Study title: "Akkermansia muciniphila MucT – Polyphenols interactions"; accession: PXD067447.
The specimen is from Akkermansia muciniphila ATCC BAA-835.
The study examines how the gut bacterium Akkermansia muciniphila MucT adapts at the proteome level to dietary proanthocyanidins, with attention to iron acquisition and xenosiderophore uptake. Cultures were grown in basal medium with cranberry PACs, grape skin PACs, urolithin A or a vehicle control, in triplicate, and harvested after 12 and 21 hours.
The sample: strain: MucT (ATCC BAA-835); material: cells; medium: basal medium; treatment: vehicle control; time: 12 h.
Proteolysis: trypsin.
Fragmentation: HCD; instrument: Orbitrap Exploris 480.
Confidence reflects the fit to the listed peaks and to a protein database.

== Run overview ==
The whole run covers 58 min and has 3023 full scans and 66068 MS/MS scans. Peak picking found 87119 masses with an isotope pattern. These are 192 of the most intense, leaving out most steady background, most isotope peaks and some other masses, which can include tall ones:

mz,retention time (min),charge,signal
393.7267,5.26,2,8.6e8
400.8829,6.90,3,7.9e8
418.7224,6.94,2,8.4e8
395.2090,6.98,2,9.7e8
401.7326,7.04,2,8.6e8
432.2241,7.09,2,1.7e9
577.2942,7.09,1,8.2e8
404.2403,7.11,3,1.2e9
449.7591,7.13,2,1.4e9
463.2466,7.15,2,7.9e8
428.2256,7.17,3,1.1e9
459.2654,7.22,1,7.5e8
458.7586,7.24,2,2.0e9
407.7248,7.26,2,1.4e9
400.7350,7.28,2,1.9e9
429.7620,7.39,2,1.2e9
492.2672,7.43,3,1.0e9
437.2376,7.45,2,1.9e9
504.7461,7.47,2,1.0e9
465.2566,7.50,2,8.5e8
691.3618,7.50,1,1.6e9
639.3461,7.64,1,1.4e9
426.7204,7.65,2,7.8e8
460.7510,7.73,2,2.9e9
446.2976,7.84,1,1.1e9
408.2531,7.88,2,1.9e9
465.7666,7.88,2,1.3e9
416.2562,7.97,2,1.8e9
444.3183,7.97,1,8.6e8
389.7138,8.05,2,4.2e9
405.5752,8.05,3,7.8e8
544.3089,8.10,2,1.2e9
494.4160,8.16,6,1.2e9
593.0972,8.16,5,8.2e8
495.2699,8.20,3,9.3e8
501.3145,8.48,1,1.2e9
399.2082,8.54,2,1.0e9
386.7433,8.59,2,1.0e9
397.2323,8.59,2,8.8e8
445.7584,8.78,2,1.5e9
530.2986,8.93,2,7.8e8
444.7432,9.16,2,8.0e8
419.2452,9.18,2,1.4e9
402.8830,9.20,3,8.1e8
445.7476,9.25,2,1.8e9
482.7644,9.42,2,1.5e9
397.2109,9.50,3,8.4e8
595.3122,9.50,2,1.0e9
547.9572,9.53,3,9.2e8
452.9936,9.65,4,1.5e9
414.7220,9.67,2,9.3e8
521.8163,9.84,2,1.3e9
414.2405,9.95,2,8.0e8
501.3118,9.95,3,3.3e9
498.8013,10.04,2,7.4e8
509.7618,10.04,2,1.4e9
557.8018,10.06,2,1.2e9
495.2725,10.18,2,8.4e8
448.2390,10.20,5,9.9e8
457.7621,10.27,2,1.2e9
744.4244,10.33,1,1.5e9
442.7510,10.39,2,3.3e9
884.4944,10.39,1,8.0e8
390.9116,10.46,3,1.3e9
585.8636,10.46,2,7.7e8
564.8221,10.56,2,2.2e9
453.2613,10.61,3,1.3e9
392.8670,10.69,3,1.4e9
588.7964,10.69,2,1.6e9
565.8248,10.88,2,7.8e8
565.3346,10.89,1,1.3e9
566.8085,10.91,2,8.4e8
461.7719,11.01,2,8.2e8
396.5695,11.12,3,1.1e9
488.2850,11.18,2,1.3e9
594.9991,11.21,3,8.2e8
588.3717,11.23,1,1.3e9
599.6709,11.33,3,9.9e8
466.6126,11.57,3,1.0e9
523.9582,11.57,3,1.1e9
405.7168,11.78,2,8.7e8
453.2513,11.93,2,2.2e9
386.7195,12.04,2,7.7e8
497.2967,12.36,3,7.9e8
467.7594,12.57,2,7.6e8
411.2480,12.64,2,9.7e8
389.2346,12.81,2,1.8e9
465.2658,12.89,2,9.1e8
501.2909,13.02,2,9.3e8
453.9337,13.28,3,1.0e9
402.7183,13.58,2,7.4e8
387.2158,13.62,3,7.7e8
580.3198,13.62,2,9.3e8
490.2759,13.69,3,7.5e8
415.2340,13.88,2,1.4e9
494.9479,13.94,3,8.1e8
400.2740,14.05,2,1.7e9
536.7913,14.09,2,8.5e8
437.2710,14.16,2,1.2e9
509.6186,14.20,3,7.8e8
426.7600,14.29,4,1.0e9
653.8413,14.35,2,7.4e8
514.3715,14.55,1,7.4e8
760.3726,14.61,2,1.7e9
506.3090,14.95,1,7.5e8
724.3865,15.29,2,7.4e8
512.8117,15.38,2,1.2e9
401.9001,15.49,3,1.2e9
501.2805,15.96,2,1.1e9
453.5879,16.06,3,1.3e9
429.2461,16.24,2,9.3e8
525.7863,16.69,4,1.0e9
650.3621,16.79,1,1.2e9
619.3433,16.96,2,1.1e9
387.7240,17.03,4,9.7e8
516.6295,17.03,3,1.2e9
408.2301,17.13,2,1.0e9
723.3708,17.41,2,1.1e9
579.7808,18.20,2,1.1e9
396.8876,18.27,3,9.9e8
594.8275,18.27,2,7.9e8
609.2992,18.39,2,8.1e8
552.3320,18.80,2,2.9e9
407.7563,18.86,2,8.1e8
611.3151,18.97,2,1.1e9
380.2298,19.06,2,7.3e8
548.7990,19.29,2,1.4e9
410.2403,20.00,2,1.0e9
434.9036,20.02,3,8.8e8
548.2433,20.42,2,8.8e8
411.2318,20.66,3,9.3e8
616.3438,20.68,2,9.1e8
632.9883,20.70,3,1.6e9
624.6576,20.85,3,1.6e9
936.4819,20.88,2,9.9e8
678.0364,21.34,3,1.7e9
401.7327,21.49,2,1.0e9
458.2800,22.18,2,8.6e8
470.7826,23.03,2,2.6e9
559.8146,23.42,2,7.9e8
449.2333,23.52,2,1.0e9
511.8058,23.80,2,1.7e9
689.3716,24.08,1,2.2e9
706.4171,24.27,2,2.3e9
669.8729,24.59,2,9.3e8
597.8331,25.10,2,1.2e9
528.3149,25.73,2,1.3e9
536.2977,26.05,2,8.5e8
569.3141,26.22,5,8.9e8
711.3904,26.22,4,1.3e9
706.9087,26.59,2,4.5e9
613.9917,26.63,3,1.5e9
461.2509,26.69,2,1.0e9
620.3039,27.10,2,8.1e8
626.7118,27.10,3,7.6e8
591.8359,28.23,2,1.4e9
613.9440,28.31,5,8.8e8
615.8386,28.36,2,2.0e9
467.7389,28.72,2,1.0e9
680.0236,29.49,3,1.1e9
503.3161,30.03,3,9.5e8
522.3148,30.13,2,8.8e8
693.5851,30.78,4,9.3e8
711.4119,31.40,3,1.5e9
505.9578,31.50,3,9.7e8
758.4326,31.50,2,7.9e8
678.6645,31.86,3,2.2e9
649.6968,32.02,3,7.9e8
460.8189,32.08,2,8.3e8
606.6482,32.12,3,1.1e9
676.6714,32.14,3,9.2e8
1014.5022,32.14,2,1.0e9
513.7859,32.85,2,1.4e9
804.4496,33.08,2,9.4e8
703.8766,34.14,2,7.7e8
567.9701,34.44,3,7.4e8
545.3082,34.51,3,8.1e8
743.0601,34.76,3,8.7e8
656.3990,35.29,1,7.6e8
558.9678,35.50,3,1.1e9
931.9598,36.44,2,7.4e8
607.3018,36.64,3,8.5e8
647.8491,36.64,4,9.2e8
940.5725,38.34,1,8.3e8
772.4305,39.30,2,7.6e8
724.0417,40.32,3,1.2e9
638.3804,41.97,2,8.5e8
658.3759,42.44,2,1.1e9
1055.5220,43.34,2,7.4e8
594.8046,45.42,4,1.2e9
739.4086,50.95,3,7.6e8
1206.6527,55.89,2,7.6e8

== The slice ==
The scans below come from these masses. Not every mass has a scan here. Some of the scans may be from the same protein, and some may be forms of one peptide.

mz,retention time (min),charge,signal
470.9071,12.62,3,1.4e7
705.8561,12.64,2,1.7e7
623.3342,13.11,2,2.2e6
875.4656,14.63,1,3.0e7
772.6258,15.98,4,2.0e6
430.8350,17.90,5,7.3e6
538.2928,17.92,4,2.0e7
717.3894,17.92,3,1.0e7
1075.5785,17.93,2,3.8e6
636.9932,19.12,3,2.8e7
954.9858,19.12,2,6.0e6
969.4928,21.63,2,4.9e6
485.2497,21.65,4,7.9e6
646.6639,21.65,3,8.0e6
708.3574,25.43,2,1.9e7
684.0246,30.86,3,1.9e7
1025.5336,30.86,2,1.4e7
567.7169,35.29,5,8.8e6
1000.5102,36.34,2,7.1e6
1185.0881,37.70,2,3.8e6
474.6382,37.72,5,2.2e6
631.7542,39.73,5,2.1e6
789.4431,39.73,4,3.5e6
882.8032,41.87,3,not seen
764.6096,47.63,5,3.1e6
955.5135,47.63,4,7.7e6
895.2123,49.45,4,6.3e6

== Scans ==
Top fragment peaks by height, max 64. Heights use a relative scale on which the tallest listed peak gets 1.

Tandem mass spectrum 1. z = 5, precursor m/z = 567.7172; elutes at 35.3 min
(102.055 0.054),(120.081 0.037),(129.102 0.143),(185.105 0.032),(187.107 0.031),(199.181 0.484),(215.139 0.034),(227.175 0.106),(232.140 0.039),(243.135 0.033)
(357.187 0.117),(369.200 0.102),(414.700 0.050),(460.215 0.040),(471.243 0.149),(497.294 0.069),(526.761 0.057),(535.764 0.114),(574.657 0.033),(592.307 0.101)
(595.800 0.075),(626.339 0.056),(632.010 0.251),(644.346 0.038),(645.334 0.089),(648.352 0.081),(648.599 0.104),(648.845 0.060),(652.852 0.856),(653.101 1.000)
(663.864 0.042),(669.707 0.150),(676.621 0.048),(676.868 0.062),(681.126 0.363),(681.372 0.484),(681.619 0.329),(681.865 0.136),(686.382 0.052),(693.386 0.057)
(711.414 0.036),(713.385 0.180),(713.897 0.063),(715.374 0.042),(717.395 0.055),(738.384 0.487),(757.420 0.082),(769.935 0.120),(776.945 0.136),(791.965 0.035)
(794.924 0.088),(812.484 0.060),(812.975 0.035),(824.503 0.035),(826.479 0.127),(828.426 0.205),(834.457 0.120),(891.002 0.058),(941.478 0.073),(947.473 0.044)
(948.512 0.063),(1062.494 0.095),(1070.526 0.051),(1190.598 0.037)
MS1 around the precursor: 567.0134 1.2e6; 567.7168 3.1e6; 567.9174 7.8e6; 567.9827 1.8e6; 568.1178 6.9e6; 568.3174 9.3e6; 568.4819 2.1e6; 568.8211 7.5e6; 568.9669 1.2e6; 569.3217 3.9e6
Candidates, best first:
1. LISRTDAALGDRLLGVIELDSEKHGR [confident]
From: Uncharacterized protein (Amuc_1985, B2UNT0)
Labelled peaks: [(102.055, "imm E"), (185.105, "y3++"), (199.181, "a2"), (227.175, "b2"), (232.140, "y2"), (357.187, "y6++"), (369.200, "y3"), (414.700, "y7++"), (460.215, "SRTD internal"), (471.243, "y8++"), (497.294, "y4"), (526.761, "y9-H2O++"), (535.764, "y9++"), (574.657, "y15+++"), (592.307, "y10++"), (626.339, "y5"), (632.010, "y17+++"), (669.707, "y18+++"), (686.382, "b6"), (693.386, "y19+++"), (757.420, "b7"), (776.945, "b15++"), (826.479, "b16++"), (941.478, "y8"), (1070.526, "y9")]
Probably co-isolated: IISVVKDGMDMIVGPK (3+, m/z 567.98): b8 812.484, y9 947.473, y10 1062.494, y11 1190.598

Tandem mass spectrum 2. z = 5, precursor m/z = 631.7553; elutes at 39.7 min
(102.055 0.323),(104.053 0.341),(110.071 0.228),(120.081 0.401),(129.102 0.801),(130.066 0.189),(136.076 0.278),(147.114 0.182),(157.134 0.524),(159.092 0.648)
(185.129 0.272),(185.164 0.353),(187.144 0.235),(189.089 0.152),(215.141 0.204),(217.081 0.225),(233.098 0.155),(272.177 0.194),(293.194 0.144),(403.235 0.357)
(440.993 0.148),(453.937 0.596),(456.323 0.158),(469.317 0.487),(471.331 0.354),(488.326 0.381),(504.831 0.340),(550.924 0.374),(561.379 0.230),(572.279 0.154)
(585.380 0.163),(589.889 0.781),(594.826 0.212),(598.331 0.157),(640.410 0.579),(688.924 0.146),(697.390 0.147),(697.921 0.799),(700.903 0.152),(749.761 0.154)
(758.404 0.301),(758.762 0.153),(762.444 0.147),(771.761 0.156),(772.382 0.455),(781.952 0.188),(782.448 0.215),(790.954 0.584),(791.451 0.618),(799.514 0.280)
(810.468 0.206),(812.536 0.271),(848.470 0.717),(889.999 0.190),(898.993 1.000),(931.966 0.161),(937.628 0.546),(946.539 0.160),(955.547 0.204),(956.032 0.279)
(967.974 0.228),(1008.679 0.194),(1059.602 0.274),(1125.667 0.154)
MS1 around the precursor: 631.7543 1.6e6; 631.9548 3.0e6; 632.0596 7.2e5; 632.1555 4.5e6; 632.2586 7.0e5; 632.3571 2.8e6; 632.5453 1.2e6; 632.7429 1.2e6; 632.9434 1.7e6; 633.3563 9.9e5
Candidates, best first:
1. LKFVPITMEWLTDGEDTGLAPGKKAPVLK [probable]
From: exo-alpha-sialidase (Amuc_0625, B2UPI5)
Labelled peaks: [(102.055, "imm E"), (104.053, "imm M"), (120.081, "imm F"), (129.102, "y1-H2O"), (147.114, "y1"), (157.134, "LA-CO internal"), (159.092, "imm W"), (185.129, "LA internal"), (187.144, "IT-CO internal"), (215.141, "IT internal"), (233.098, "TM internal"), (293.194, "b5++"), (456.323, "y4"), (469.317, "y9++"), (488.326, "b4"), (504.831, "y10++"), (561.379, "y11++"), (572.279, "PITME internal"), (585.380, "b5"), (589.889, "y12++"), (640.410, "y13++"), (688.924, "y14-H2O++"), (697.921, "y14++"), (762.444, "y15++"), (781.952, "y16-H2O++"), (782.448, "y16-NH3++"), (790.954, "y16++"), (791.451, "y16++ 13C"), (799.514, "b7"), (848.470, "y17++"), (889.999, "y18-H2O++"), (898.993, "y18++"), (937.628, "y9"), (946.539, "y19-H2O++"), (955.547, "y19++"), (1008.679, "y10"), (1059.602, "b9")]

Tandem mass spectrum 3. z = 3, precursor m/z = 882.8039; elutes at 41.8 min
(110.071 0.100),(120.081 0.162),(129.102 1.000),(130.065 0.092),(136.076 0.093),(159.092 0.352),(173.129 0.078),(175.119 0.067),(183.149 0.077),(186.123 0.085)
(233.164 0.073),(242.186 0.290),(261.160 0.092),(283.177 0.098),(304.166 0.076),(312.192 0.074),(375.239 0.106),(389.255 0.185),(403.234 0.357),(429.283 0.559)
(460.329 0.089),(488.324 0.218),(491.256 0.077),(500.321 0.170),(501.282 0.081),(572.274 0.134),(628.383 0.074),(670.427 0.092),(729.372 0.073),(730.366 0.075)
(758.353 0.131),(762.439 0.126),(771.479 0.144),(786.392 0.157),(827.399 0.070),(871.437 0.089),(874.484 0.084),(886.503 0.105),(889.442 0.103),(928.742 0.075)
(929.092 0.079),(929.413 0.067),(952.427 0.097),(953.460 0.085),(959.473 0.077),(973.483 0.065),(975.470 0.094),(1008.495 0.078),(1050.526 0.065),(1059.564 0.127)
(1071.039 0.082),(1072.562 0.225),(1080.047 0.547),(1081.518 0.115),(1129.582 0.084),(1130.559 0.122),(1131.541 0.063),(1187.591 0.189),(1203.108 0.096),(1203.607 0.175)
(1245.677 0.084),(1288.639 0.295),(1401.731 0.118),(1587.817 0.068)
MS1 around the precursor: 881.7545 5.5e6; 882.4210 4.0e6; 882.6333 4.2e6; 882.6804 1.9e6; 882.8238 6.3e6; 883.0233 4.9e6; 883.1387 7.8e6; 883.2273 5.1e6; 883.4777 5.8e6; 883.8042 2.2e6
Compared with scan 2, the neutral mass is about 508.35 Da lighter. The peaks in common include scan 2's b4. Moved by the same mass: that scan's y9 to 429.283 (y4 here), y10 to 500.321 (y5 here).
Candidates, best first:
1. LKFVPITMEWLTDGEDTGLAPGKK [confident]
From: exo-alpha-sialidase (Amuc_0625, B2UPI5)
Labelled peaks: [(120.081, "imm F"), (129.102, "y1-H2O"), (159.092, "imm W"), (186.123, "b3-H2O++"), (242.186, "b2"), (283.177, "PGK internal"), (312.192, "PIT internal"), (375.239, "KFV internal"), (389.255, "b3"), (429.283, "y4"), (460.329, "a4"), (488.324, "b4"), (500.321, "y5"), (572.274, "PITME internal"), (670.427, "y7"), (758.353, "PITMEW internal"), (771.479, "y8"), (886.503, "y9"), (1008.495, "b18-H2O++"), (1071.039, "y20-H2O++"), (1072.562, "y11"), (1080.047, "y20++"), (1129.582, "y21++"), (1187.591, "y12"), (1203.108, "y22++"), (1203.607, "y22++ 13C"), (1245.677, "b10"), (1288.639, "y13"), (1401.731, "y14"), (1587.817, "y15")]

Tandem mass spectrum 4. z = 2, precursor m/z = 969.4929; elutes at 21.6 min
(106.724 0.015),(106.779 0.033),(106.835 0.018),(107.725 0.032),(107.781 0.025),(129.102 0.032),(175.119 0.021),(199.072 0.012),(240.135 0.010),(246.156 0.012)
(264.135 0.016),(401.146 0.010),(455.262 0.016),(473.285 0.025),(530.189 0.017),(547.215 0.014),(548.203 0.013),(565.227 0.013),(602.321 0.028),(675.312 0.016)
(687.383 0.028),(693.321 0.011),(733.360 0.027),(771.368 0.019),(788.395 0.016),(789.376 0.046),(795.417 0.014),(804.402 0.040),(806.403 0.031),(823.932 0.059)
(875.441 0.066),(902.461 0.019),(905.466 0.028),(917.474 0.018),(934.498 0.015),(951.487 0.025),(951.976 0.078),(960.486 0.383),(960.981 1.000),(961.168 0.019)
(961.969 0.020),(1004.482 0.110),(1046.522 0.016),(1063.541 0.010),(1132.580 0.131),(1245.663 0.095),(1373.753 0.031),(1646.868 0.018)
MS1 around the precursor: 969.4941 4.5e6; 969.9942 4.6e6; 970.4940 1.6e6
Candidates, best first:
1. QYGSEKLKEAAMEQVAR [confident]
From: Uncharacterized protein (Amuc_1985, B2UNT0)
Labelled peaks: [(175.119, "y1"), (246.156, "y2"), (264.135, "a2"), (473.285, "y4"), (547.215, "b5-H2O"), (548.203, "b5-NH3"), (565.227, "b5"), (602.321, "y5"), (675.312, "b6-H2O"), (687.383, "y12++"), (693.321, "b6"), (733.360, "y6"), (788.395, "b7-H2O"), (789.376, "b7-NH3"), (795.417, "y14++"), (804.402, "y7"), (806.403, "b7"), (823.932, "y15++"), (875.441, "y8"), (905.466, "y16++"), (917.474, "b8-NH3"), (934.498, "b8"), (960.486, "parent-H2O++"), (960.981, "parent-NH3++"), (1004.482, "y9"), (1046.522, "b9-NH3"), (1063.541, "b9"), (1132.580, "y10"), (1245.663, "y11"), (1373.753, "y12"), (1646.868, "y15")]

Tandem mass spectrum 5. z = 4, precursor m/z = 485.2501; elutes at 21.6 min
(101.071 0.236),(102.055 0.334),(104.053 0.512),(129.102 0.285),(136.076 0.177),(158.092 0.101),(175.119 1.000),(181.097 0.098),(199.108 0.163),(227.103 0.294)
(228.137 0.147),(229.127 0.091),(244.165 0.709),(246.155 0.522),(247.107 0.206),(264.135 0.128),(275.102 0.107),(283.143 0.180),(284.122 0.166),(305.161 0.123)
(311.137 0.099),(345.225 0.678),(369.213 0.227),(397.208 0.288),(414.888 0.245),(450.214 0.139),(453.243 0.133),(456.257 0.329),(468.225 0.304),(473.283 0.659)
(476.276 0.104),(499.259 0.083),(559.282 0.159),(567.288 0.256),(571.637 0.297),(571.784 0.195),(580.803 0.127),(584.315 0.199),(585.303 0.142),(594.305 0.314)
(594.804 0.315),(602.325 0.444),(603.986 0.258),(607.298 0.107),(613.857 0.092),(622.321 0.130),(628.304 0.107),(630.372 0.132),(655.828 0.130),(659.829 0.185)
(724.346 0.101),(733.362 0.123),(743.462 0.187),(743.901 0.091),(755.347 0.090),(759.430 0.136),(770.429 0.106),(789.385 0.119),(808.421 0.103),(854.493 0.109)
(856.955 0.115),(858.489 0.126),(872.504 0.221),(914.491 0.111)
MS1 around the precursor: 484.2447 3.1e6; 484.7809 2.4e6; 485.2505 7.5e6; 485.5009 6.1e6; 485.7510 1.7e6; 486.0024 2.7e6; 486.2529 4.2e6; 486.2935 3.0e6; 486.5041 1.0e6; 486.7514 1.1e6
The same neutral mass as scan 4, in a different charge state and at about the same time. Shared peaks include scan 4's y1, y2, y4, y5 and y6.
Candidates, best first:
1. QYGSEKLKEAAMEQVAR [probable]
From: Uncharacterized protein (Amuc_1985, B2UNT0)
Labelled peaks: [(101.071, "a1"), (102.055, "imm E"), (104.053, "imm M"), (136.076, "imm Y"), (158.092, "y1-NH3"), (175.119, "y1"), (229.127, "y2-NH3"), (246.155, "y2"), (264.135, "a2"), (275.102, "b2-NH3"), (345.225, "y3"), (456.257, "y4-NH3"), (473.283, "y4"), (559.282, "b10-NH3++"), (584.315, "y5-H2O"), (585.303, "y5-NH3"), (594.305, "b11-H2O++"), (594.804, "b11-NH3++"), (602.325, "y5"), (659.829, "b12-H2O++"), (724.346, "b13-H2O++"), (733.362, "y6"), (789.385, "b7-NH3")]

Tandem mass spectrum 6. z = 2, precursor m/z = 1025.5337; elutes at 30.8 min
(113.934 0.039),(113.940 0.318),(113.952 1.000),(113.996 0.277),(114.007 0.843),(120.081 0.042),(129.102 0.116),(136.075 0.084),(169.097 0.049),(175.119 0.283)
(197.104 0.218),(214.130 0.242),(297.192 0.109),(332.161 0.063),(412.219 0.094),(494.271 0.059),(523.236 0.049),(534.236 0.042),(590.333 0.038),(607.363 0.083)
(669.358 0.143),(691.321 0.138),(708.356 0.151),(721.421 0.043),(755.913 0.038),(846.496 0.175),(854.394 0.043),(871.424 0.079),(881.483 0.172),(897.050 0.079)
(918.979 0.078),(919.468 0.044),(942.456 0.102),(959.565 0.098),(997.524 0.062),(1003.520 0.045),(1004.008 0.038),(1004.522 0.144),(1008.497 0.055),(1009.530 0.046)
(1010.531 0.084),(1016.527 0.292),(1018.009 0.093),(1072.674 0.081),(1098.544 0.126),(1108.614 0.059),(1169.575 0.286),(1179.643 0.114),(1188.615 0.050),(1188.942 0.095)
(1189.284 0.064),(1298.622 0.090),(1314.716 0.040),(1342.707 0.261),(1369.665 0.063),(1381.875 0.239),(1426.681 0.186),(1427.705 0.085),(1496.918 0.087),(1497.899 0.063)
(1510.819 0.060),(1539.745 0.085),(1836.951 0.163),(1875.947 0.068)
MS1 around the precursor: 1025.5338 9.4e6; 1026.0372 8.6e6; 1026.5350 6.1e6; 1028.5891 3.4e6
Candidates, best first:
1. GRPSLLGAEAGVAYPAYMAR [confident]
From: Uncharacterized protein (Amuc_1985, B2UNT0)
Labelled peaks: [(136.075, "imm Y"), (169.097, "PA internal"), (175.119, "y1"), (197.104, "b2-NH3"), (214.130, "b2"), (332.161, "AYP internal"), (494.271, "b5-NH3"), (523.236, "y4-NH3"), (534.236, "PAYMA internal"), (590.333, "b13++"), (607.363, "b6-NH3"), (691.321, "y6-NH3"), (708.356, "y6"), (755.913, "b16++"), (854.394, "y7-NH3"), (871.424, "y7"), (881.483, "b9"), (918.979, "y18++"), (942.456, "y8"), (1009.530, "b11"), (1016.527, "parent-H2O++"), (1098.544, "y10"), (1108.614, "b12"), (1169.575, "y11"), (1179.643, "b13"), (1298.622, "y12"), (1314.716, "a14"), (1342.707, "b14"), (1369.665, "y13"), (1426.681, "y14"), (1510.819, "b16"), (1539.745, "y15"), (1836.951, "y18"), (1875.947, "b19")]

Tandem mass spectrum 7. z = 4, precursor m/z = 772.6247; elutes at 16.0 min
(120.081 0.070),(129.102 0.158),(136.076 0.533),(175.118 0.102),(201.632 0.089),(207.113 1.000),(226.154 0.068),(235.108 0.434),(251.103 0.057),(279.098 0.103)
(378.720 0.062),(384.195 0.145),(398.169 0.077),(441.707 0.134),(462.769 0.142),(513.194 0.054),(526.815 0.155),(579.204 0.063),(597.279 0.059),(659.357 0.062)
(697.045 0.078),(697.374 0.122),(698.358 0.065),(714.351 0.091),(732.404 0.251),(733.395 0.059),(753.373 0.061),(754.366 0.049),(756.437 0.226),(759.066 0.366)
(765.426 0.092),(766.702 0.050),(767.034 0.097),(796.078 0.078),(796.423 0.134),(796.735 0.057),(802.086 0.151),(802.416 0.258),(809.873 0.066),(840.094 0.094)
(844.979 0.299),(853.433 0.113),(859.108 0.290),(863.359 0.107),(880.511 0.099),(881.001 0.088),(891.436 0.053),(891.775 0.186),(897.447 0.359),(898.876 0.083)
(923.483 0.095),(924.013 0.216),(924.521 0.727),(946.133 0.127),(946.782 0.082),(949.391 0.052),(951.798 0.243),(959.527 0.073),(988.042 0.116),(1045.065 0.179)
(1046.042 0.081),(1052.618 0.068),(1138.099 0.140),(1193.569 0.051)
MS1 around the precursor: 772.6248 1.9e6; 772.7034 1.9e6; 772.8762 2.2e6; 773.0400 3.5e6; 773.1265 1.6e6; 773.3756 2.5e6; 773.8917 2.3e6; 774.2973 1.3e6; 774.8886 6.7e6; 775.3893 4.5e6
Candidates, best first:
1. SFYDGNEGENGASAPKPAGADKPAPGLRGEK [confident]
From: Uncharacterized protein (Amuc_1985, B2UNT0)
Labelled peaks: [(120.081, "imm F"), (129.102, "y1-H2O"), (136.076, "imm Y"), (207.113, "a2"), (226.154, "PK internal"), (235.108, "b2"), (251.103, "YD-CO internal"), (279.098, "YD internal"), (378.720, "y7++"), (398.169, "b3"), (462.769, "y9++"), (513.194, "b4"), (526.815, "y10++"), (697.045, "y22+++"), (697.374, "y22+++ 13C"), (732.404, "y15++"), (756.437, "y7"), (759.066, "y24+++"), (802.086, "y25+++"), (802.416, "y25+++ 13C"), (840.094, "y26+++"), (844.979, "y17++"), (859.108, "y27+++"), (897.447, "y28+++"), (924.013, "y19++"), (924.521, "y9"), (951.798, "y29+++"), (959.527, "y20++"), (988.042, "y21++"), (1045.065, "y22++"), (1052.618, "y10"), (1138.099, "y24++")]

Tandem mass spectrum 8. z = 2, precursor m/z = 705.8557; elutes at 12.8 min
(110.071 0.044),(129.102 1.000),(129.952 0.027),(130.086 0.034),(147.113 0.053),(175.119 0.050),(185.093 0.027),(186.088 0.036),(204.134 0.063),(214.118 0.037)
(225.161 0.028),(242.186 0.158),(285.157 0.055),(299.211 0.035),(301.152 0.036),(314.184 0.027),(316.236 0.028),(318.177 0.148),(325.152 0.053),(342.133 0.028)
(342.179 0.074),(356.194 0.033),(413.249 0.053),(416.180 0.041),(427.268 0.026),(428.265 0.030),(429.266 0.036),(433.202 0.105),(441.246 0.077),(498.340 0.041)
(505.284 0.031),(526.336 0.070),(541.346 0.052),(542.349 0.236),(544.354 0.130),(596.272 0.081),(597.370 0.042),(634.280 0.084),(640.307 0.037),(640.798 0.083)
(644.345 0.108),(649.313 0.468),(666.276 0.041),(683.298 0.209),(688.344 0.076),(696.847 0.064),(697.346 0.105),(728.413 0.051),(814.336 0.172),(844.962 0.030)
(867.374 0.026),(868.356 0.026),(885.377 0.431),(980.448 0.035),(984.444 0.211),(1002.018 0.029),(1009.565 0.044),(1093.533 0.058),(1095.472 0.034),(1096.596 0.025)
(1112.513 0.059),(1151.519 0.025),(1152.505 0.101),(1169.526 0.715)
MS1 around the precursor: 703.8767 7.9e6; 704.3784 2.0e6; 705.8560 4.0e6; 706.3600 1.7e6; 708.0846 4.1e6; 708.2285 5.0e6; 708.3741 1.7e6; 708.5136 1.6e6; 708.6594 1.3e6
Candidates, best first:
1. IKGQVAMSYDNGK [confident]
From: exo-alpha-sialidase (Amuc_0625, B2UPI5)
Labelled peaks: [(129.102, "y1-H2O"), (130.086, "y1-NH3"), (147.113, "y1"), (186.088, "GQ internal"), (204.134, "y2"), (225.161, "b2-NH3"), (242.186, "b2"), (285.157, "GQV internal"), (299.211, "b3"), (301.152, "y3-NH3"), (314.184, "KGQ internal"), (318.177, "y3"), (356.194, "b7-NH3++"), (413.249, "KGQV internal"), (416.180, "y4-NH3"), (427.268, "b4"), (433.202, "y4"), (498.340, "a5"), (526.336, "b5"), (596.272, "y5"), (597.370, "b6"), (640.307, "y12-H2O++"), (640.798, "y12-NH3++"), (649.313, "y12++"), (666.276, "y6-NH3"), (683.298, "y6"), (696.847, "parent-H2O++"), (697.346, "parent-NH3++"), (728.413, "b7"), (814.336, "y7"), (867.374, "y8-H2O"), (868.356, "y8-NH3"), (885.377, "y8"), (984.444, "y9"), (1093.533, "b10"), (1095.472, "y10-NH3"), (1112.513, "y10"), (1151.519, "y11-H2O"), (1152.505, "y11-NH3"), (1169.526, "y11")]

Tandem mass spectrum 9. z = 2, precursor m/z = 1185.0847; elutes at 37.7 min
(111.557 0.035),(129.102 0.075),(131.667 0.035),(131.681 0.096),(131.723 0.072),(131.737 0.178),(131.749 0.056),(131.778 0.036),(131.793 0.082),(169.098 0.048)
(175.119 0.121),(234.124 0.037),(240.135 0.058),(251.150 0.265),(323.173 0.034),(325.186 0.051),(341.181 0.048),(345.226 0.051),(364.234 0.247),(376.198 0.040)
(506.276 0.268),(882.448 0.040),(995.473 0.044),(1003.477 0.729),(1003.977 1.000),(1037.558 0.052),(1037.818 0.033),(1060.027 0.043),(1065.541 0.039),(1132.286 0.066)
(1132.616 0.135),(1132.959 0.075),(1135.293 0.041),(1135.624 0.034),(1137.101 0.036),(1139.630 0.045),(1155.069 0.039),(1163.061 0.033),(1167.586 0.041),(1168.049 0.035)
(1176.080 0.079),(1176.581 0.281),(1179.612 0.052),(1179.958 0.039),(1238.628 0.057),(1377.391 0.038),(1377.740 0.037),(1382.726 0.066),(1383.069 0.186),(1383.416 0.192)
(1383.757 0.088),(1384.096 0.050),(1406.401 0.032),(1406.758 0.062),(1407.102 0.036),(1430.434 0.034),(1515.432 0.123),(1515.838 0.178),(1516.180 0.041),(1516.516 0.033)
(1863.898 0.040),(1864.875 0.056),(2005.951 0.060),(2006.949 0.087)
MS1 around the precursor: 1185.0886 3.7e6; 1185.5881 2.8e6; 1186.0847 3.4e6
Candidates, best first:
1. IHIPPMQQADNLEFFAGDAVR [probable]
From: Uncharacterized protein (Amuc_1985, B2UNT0)
Labelled peaks: [(175.119, "y1"), (251.150, "b2"), (345.226, "y3"), (364.234, "b3"), (882.448, "y8"), (1003.477, "y18++"), (1003.977, "b18-H2O++"), (1060.027, "y19++"), (1176.080, "parent-H2O++"), (1176.581, "parent-NH3++"), (1238.628, "y11"), (2005.951, "y18"), (2006.949, "b18-H2O")]

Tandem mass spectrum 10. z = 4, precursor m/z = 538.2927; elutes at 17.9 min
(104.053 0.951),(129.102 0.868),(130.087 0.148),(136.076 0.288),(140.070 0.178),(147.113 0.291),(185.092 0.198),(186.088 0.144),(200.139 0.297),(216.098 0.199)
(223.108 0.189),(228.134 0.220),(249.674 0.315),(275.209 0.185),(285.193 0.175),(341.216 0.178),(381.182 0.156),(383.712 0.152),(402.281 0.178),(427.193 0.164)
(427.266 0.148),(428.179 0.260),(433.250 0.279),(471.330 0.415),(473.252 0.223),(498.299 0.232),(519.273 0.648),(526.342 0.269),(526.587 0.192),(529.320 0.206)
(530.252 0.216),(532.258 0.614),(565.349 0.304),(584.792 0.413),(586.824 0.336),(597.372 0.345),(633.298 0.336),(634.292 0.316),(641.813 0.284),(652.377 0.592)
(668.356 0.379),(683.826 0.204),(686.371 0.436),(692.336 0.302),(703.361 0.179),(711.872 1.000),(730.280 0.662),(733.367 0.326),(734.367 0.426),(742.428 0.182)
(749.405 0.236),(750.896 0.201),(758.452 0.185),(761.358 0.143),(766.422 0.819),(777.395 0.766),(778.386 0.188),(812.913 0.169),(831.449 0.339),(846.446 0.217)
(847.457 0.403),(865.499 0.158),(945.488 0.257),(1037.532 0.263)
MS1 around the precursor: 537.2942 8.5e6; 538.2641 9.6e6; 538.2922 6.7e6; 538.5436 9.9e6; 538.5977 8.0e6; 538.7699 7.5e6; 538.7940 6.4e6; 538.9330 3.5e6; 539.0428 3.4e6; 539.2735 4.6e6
Against scan 8, the neutral mass is about 739.44 Da heavier. Shared peaks include that scan's b4, b5, b6 and y1.
Candidates, best first:
1. IKGQVAMSYDNGKTWPVKK [confident]
From: exo-alpha-sialidase (Amuc_0625, B2UPI5)
Labelled peaks: [(104.053, "imm M"), (129.102, "y1-H2O"), (130.087, "y1-NH3"), (136.076, "imm Y"), (147.113, "y1"), (275.209, "y2"), (427.266, "b4"), (471.330, "y4"), (473.252, "GKTW internal"), (526.342, "b5"), (586.824, "y10++"), (597.372, "b6"), (668.356, "y11++"), (703.361, "y12-NH3++"), (711.872, "y12++"), (758.452, "y6"), (777.395, "y13++"), (812.913, "y14++")]
Probably co-isolated: QTTNMGDVNSYVRK (3+, m/z 538.26): y3 402.281, y4 565.349, y5 652.377, y6 766.422, y9 1037.532

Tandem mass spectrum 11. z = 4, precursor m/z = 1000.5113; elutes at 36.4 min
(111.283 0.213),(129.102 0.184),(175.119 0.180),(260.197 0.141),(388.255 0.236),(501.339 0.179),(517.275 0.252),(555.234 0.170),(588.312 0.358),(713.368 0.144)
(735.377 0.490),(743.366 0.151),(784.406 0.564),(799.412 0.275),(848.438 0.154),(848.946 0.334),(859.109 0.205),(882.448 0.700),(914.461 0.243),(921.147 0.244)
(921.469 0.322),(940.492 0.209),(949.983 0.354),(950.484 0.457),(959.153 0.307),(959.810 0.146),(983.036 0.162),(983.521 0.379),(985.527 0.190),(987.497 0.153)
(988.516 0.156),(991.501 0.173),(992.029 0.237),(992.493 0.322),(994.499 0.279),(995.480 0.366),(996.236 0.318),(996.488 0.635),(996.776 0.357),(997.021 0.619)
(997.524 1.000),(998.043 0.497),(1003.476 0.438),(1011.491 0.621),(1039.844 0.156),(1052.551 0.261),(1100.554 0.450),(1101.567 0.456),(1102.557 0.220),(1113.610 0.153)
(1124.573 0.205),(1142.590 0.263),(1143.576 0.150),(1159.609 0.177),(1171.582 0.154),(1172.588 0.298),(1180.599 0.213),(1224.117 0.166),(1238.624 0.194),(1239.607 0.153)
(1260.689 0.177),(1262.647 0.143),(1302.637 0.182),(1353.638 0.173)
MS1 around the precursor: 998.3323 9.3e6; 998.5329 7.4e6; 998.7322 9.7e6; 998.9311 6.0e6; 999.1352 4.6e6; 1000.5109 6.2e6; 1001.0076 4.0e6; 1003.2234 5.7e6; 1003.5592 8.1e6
Candidates, best first:
1. NRVSQQAPLADGTYKIHIPPMQQADNLEFFAGDAVR via the M+1 peak [probable]
From: Uncharacterized protein (Amuc_1985, B2UNT0)
Labelled peaks: [(175.119, "y1"), (517.275, "y5"), (588.312, "y6"), (713.368, "b6"), (735.377, "y7"), (784.406, "b7"), (882.448, "y8"), (940.492, "b17++"), (988.516, "b18-NH3++"), (1003.476, "y18++"), (1011.491, "y9"), (1039.844, "y28+++"), (1124.573, "y10"), (1159.609, "b21++"), (1180.599, "b11"), (1238.624, "y11"), (1353.638, "y12")]

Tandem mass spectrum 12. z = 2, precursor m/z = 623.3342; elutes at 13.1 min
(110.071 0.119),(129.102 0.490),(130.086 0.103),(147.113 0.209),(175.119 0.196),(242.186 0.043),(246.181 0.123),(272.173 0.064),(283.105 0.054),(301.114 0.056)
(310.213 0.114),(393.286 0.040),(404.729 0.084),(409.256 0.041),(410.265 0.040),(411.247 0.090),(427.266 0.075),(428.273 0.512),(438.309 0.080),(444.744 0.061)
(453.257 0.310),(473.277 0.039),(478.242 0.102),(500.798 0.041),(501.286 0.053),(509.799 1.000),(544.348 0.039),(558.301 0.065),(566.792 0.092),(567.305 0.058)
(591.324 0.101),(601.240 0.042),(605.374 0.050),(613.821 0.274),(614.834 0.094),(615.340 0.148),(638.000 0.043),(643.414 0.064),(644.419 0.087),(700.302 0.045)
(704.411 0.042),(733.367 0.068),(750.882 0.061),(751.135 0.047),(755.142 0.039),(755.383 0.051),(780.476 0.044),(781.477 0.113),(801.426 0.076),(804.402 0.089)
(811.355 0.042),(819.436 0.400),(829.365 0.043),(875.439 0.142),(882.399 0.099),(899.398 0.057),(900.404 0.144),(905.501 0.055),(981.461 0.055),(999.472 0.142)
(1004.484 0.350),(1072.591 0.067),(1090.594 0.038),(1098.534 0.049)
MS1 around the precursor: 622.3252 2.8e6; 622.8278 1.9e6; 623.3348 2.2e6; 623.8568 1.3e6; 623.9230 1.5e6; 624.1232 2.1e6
Compared with scan 4, the neutral mass is about 692.32 Da lighter. Shared peaks include scan 4's y1, y6, y7, y8 and y9. Shifted by that mass: that scan's b8 to 242.186 (b2 here).
Candidates, best first:
1. LKEAAMEQVAR [confident]
From: Uncharacterized protein (Amuc_1985, B2UNT0)
Labelled peaks: [(175.119, "y1"), (242.186, "b2"), (566.792, "y10++"), (733.367, "y6"), (804.402, "y7"), (875.439, "y8"), (1004.484, "y9")]
Probably co-isolated: EGNYHVQAVVK (2+, m/z 622.33): y1 147.113, y2 246.181, b3 301.114, y5 544.348, b5 601.240, y6 643.414, b6 700.302, y7 780.476, b8 899.398

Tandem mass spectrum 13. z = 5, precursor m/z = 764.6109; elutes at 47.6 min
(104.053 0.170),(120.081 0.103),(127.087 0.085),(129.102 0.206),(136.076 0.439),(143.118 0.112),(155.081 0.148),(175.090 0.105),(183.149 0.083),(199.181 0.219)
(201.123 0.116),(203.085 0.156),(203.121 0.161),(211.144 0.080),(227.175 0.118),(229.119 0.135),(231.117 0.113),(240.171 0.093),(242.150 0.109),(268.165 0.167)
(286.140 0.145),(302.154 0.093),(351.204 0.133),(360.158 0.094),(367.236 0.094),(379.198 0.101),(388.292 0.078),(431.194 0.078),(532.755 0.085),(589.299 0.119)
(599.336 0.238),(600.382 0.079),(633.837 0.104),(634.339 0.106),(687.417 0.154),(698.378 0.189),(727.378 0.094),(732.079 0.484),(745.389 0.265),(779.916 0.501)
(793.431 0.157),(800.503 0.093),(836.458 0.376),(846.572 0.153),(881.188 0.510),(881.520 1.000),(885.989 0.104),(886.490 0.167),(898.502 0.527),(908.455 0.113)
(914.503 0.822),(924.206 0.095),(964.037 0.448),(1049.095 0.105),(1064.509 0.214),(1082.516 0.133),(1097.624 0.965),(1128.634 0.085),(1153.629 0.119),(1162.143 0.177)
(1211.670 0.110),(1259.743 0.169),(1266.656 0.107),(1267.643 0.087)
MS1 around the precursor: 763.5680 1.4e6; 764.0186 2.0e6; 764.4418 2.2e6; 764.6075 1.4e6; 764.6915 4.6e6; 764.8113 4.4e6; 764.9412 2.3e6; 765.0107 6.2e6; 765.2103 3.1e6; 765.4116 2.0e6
Candidates, best first:
1. LLGEGGFAYSSLAMVEPGIVGVLYEENQEHIKKLK [probable]
From: exo-alpha-sialidase (Amuc_0625, B2UPI5)
Labelled peaks: [(104.053, "imm M"), (120.081, "imm F"), (127.087, "PG-CO internal"), (129.102, "y1-H2O"), (136.076, "imm Y"), (155.081, "PG internal"), (175.090, "AM-CO internal"), (199.181, "a2"), (201.123, "SL internal"), (203.085, "AM internal"), (203.121, "MV-CO internal"), (227.175, "b2"), (229.119, "VE internal"), (231.117, "MV internal"), (268.165, "PGI internal"), (302.154, "AMV internal"), (360.158, "MVE internal"), (367.236, "PGIV internal"), (388.292, "y3"), (431.194, "AMVE internal"), (698.378, "y11++"), (727.378, "b8-H2O"), (732.079, "y19+++"), (745.389, "b8"), (779.916, "y12++"), (836.458, "y13++"), (885.989, "y14++"), (886.490, "y14++ 13C"), (908.455, "b9"), (914.503, "y15++"), (964.037, "y16++"), (1049.095, "y18++"), (1064.509, "b11-H2O"), (1082.516, "b11"), (1097.624, "y19++"), (1153.629, "y20-NH3++"), (1162.143, "y20++"), (1211.670, "y21++")]
Probably co-isolated: GDIQPGIRLPLVPLAEEKEAQLSALLQR (4+, m/z 764.44): b3 286.140, y5 600.382, y6 687.417, y7 800.503, y10 1128.634, b12 1259.743

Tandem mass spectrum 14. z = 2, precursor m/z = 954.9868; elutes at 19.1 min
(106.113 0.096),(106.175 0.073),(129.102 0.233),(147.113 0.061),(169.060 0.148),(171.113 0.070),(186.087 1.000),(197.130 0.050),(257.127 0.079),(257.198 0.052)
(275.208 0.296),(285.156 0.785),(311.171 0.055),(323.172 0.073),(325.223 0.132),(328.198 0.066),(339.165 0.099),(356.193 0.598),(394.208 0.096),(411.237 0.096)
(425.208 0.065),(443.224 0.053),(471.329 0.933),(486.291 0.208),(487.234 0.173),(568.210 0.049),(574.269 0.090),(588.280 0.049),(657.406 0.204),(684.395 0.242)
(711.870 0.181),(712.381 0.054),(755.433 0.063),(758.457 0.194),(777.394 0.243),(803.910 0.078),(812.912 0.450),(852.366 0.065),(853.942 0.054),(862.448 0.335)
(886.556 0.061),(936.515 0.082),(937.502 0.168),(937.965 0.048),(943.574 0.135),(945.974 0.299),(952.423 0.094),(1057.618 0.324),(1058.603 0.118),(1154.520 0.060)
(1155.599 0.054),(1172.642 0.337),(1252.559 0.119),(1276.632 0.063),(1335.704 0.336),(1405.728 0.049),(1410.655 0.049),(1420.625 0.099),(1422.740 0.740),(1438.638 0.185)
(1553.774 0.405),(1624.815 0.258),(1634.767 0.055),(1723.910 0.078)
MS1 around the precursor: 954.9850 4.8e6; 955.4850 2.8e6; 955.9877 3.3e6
Relative to scan 10, this peptide measures about 241.18 Da lighter. Recurring here: that scan's y1, y2, y4, y6, y12++, y13++ and y14++. Shifted by that mass: scan 10's b4 to 186.087 (b2 here), b5 to 285.156 (b3 here), b6 to 356.193 (b4 here).
Candidates, best first:
1. GQVAMSYDNGKTWPVKK [confident]
From: exo-alpha-sialidase (Amuc_0625, B2UPI5)
Labelled peaks: [(129.102, "y1-H2O"), (147.113, "y1"), (169.060, "b2-NH3"), (171.113, "VA internal"), (186.087, "b2"), (197.130, "PV internal"), (257.198, "y2-H2O"), (275.208, "y2"), (285.156, "b3"), (325.223, "PVK internal"), (328.198, "a4"), (339.165, "b4-NH3"), (356.193, "b4"), (471.329, "y4"), (487.234, "b5"), (574.269, "b6"), (657.406, "y5"), (711.870, "y12++"), (758.457, "y6"), (777.394, "y13++"), (803.910, "y14-H2O++"), (812.912, "y14++"), (853.942, "y15-NH3++"), (862.448, "y15++"), (886.556, "y7"), (943.574, "y8"), (945.974, "parent-H2O++"), (1057.618, "y9"), (1172.642, "y10"), (1252.559, "b12"), (1335.704, "y11"), (1410.655, "a13"), (1420.625, "b13-H2O"), (1422.740, "y12"), (1438.638, "b13"), (1553.774, "y13"), (1624.815, "y14"), (1634.767, "b15")]

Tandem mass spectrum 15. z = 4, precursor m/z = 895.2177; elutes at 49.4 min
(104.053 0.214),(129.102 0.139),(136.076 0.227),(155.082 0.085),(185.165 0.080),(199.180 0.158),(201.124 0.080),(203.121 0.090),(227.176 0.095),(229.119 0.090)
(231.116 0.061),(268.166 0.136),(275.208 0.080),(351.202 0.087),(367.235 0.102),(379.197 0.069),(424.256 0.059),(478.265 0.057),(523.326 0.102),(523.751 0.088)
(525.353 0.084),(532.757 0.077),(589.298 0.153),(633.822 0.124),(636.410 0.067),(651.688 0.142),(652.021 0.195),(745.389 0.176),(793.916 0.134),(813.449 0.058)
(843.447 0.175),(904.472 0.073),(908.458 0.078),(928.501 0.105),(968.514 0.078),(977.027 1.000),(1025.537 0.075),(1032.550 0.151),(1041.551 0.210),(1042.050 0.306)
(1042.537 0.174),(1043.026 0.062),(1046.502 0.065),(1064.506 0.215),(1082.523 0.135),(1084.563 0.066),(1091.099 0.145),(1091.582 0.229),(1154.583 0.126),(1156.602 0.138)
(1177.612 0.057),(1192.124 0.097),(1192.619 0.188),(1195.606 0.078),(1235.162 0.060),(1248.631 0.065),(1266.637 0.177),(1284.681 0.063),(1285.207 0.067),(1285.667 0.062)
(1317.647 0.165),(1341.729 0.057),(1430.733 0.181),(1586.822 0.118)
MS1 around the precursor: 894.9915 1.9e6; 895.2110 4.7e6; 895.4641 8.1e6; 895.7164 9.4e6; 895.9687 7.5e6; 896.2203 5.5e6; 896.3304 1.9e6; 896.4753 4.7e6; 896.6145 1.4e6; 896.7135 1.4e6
Against scan 13, this peptide measures about 241.18 Da lighter. Shared peaks include that scan's b2, b8, b9 and b11. Shifted by that mass, divided by the ion's charge: scan 13's y15++ to 793.916 (y13++ here), y16++ to 843.447 (y14++ here), y18++ to 928.501 (y16++ here), y19++ to 977.027 (y17++ here), y19+++ to 651.688 (y17+++ here).
Candidates, best first:
1. LLGEGGFAYSSLAMVEPGIVGVLYEENQEHIKK [confident]
From: exo-alpha-sialidase (Amuc_0625, B2UPI5)
Labelled peaks: [(104.053, "imm M"), (129.102, "y1-H2O"), (136.076, "imm Y"), (155.082, "PG internal"), (199.180, "a2"), (201.124, "SL internal"), (203.121, "MV-CO internal"), (227.176, "b2"), (229.119, "VE internal"), (231.116, "MV internal"), (268.166, "PGI internal"), (275.208, "y2"), (367.235, "PGIV internal"), (424.256, "PGIVG internal"), (523.326, "PGIVGV internal"), (525.353, "y4"), (651.688, "y17+++"), (652.021, "y17+++ 13C"), (745.389, "b8"), (793.916, "y13++"), (843.447, "y14++"), (908.458, "b9"), (928.501, "y16++"), (968.514, "y17-NH3++"), (977.027, "y17++"), (1025.537, "y8"), (1032.550, "y18-H2O++"), (1041.551, "y18++"), (1042.050, "y18++ 13C"), (1064.506, "b11-H2O"), (1082.523, "b11"), (1154.583, "y9"), (1156.602, "y20++"), (1192.124, "y21++"), (1192.619, "y21++ 13C"), (1195.606, "b12"), (1248.631, "b13-H2O"), (1266.637, "b13"), (1317.647, "y10"), (1430.733, "y11"), (1586.822, "y13")]

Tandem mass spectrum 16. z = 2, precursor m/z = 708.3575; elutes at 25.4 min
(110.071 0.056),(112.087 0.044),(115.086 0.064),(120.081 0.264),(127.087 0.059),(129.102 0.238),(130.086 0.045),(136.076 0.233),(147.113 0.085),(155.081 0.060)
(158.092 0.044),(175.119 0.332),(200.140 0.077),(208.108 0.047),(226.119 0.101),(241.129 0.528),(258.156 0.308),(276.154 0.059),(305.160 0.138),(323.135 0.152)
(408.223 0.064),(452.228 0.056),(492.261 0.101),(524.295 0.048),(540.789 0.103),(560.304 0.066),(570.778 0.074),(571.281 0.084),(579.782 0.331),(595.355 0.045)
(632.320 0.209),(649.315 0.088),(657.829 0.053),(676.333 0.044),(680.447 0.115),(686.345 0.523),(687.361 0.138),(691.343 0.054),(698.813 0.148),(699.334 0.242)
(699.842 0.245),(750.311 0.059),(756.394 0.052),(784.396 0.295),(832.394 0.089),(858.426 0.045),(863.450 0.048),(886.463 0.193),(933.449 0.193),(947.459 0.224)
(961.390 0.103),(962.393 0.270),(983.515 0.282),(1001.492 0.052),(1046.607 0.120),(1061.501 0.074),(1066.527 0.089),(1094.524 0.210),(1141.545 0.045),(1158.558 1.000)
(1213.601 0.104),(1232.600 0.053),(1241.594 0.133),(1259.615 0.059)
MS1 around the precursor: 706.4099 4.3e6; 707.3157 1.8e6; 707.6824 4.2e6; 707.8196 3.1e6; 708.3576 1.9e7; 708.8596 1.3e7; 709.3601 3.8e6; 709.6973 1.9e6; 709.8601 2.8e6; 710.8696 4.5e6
Candidates, best first:
1. TRPQTAEYFFR [confident]
From: Uncharacterized protein (Amuc_1985, B2UNT0)
Labelled peaks: [(112.087, "imm R-NH3"), (120.081, "imm F"), (136.076, "imm Y"), (158.092, "y1-NH3"), (175.119, "y1"), (226.119, "PQ internal"), (241.129, "b2-NH3"), (258.156, "b2"), (305.160, "y2-NH3"), (452.228, "y3-NH3"), (570.778, "y9-H2O++"), (571.281, "y9-H2O++ 13C"), (579.782, "y9++"), (632.320, "y4"), (649.315, "y10-NH3++"), (657.829, "y10++"), (699.842, "parent-NH3++"), (756.394, "a7"), (784.396, "b7"), (832.394, "y6"), (933.449, "y7"), (947.459, "b8"), (1061.501, "y8"), (1066.527, "a9"), (1094.524, "b9"), (1158.558, "y9"), (1213.601, "a10"), (1241.594, "b10")]

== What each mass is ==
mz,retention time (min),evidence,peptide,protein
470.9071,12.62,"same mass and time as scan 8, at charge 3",IKGQVAMSYDNGK,exo-alpha-sialidase (B2UPI5)
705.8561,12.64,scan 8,IKGQVAMSYDNGK,exo-alpha-sialidase (B2UPI5)
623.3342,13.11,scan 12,LKEAAMEQVAR,Uncharacterized protein (B2UNT0)
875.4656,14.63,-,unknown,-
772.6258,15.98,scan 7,SFYDGNEGENGASAPKPAGADKPAPGLRGEK,Uncharacterized protein (B2UNT0)
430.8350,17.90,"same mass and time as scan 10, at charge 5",IKGQVAMSYDNGKTWPVKK,exo-alpha-sialidase (B2UPI5)
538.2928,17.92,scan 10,IKGQVAMSYDNGKTWPVKK,exo-alpha-sialidase (B2UPI5)
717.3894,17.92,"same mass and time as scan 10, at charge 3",IKGQVAMSYDNGKTWPVKK,exo-alpha-sialidase (B2UPI5)
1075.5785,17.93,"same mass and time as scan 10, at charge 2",IKGQVAMSYDNGKTWPVKK,exo-alpha-sialidase (B2UPI5)
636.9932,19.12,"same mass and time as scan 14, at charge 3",GQVAMSYDNGKTWPVKK,exo-alpha-sialidase (B2UPI5)
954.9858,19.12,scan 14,GQVAMSYDNGKTWPVKK,exo-alpha-sialidase (B2UPI5)
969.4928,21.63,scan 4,QYGSEKLKEAAMEQVAR,Uncharacterized protein (B2UNT0)
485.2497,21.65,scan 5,QYGSEKLKEAAMEQVAR,Uncharacterized protein (B2UNT0)
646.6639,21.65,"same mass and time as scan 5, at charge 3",QYGSEKLKEAAMEQVAR,Uncharacterized protein (B2UNT0)
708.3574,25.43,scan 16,TRPQTAEYFFR,Uncharacterized protein (B2UNT0)
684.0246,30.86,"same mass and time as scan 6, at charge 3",GRPSLLGAEAGVAYPAYMAR,Uncharacterized protein (B2UNT0)
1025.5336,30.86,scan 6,GRPSLLGAEAGVAYPAYMAR,Uncharacterized protein (B2UNT0)
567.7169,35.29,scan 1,LISRTDAALGDRLLGVIELDSEKHGR,Uncharacterized protein (B2UNT0)
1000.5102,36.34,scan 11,NRVSQQAPLADGTYKIHIPPMQQADNLEFFAGDAVR via the M+1 peak,Uncharacterized protein (B2UNT0)
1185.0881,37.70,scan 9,IHIPPMQQADNLEFFAGDAVR,Uncharacterized protein (B2UNT0)
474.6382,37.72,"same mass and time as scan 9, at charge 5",IHIPPMQQADNLEFFAGDAVR,Uncharacterized protein (B2UNT0)
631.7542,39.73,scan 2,LKFVPITMEWLTDGEDTGLAPGKKAPVLK,exo-alpha-sialidase (B2UPI5)
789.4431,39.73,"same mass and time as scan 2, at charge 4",LKFVPITMEWLTDGEDTGLAPGKKAPVLK,exo-alpha-sialidase (B2UPI5)
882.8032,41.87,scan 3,LKFVPITMEWLTDGEDTGLAPGKK,exo-alpha-sialidase (B2UPI5)
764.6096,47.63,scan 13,LLGEGGFAYSSLAMVEPGIVGVLYEENQEHIKKLK,exo-alpha-sialidase (B2UPI5)
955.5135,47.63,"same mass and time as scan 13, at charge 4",LLGEGGFAYSSLAMVEPGIVGVLYEENQEHIKKLK,exo-alpha-sialidase (B2UPI5)
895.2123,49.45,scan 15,LLGEGGFAYSSLAMVEPGIVGVLYEENQEHIKK,exo-alpha-sialidase (B2UPI5)

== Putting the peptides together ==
- Scans 1, 4, 5, 6, 7, 9, 11, 12 and 16: 8 peptides of Uncharacterized protein (Amuc_1985, B2UNT0). These scans cover residues 68-110, 200-246, 254-273 and 406-436 of its 848 residues.
- Scans 2, 3, 8, 10, 13, 14 and 15: 7 peptides of exo-alpha-sialidase (Amuc_0625, B2UPI5). These scans cover residues 339-419 of its 419 residues.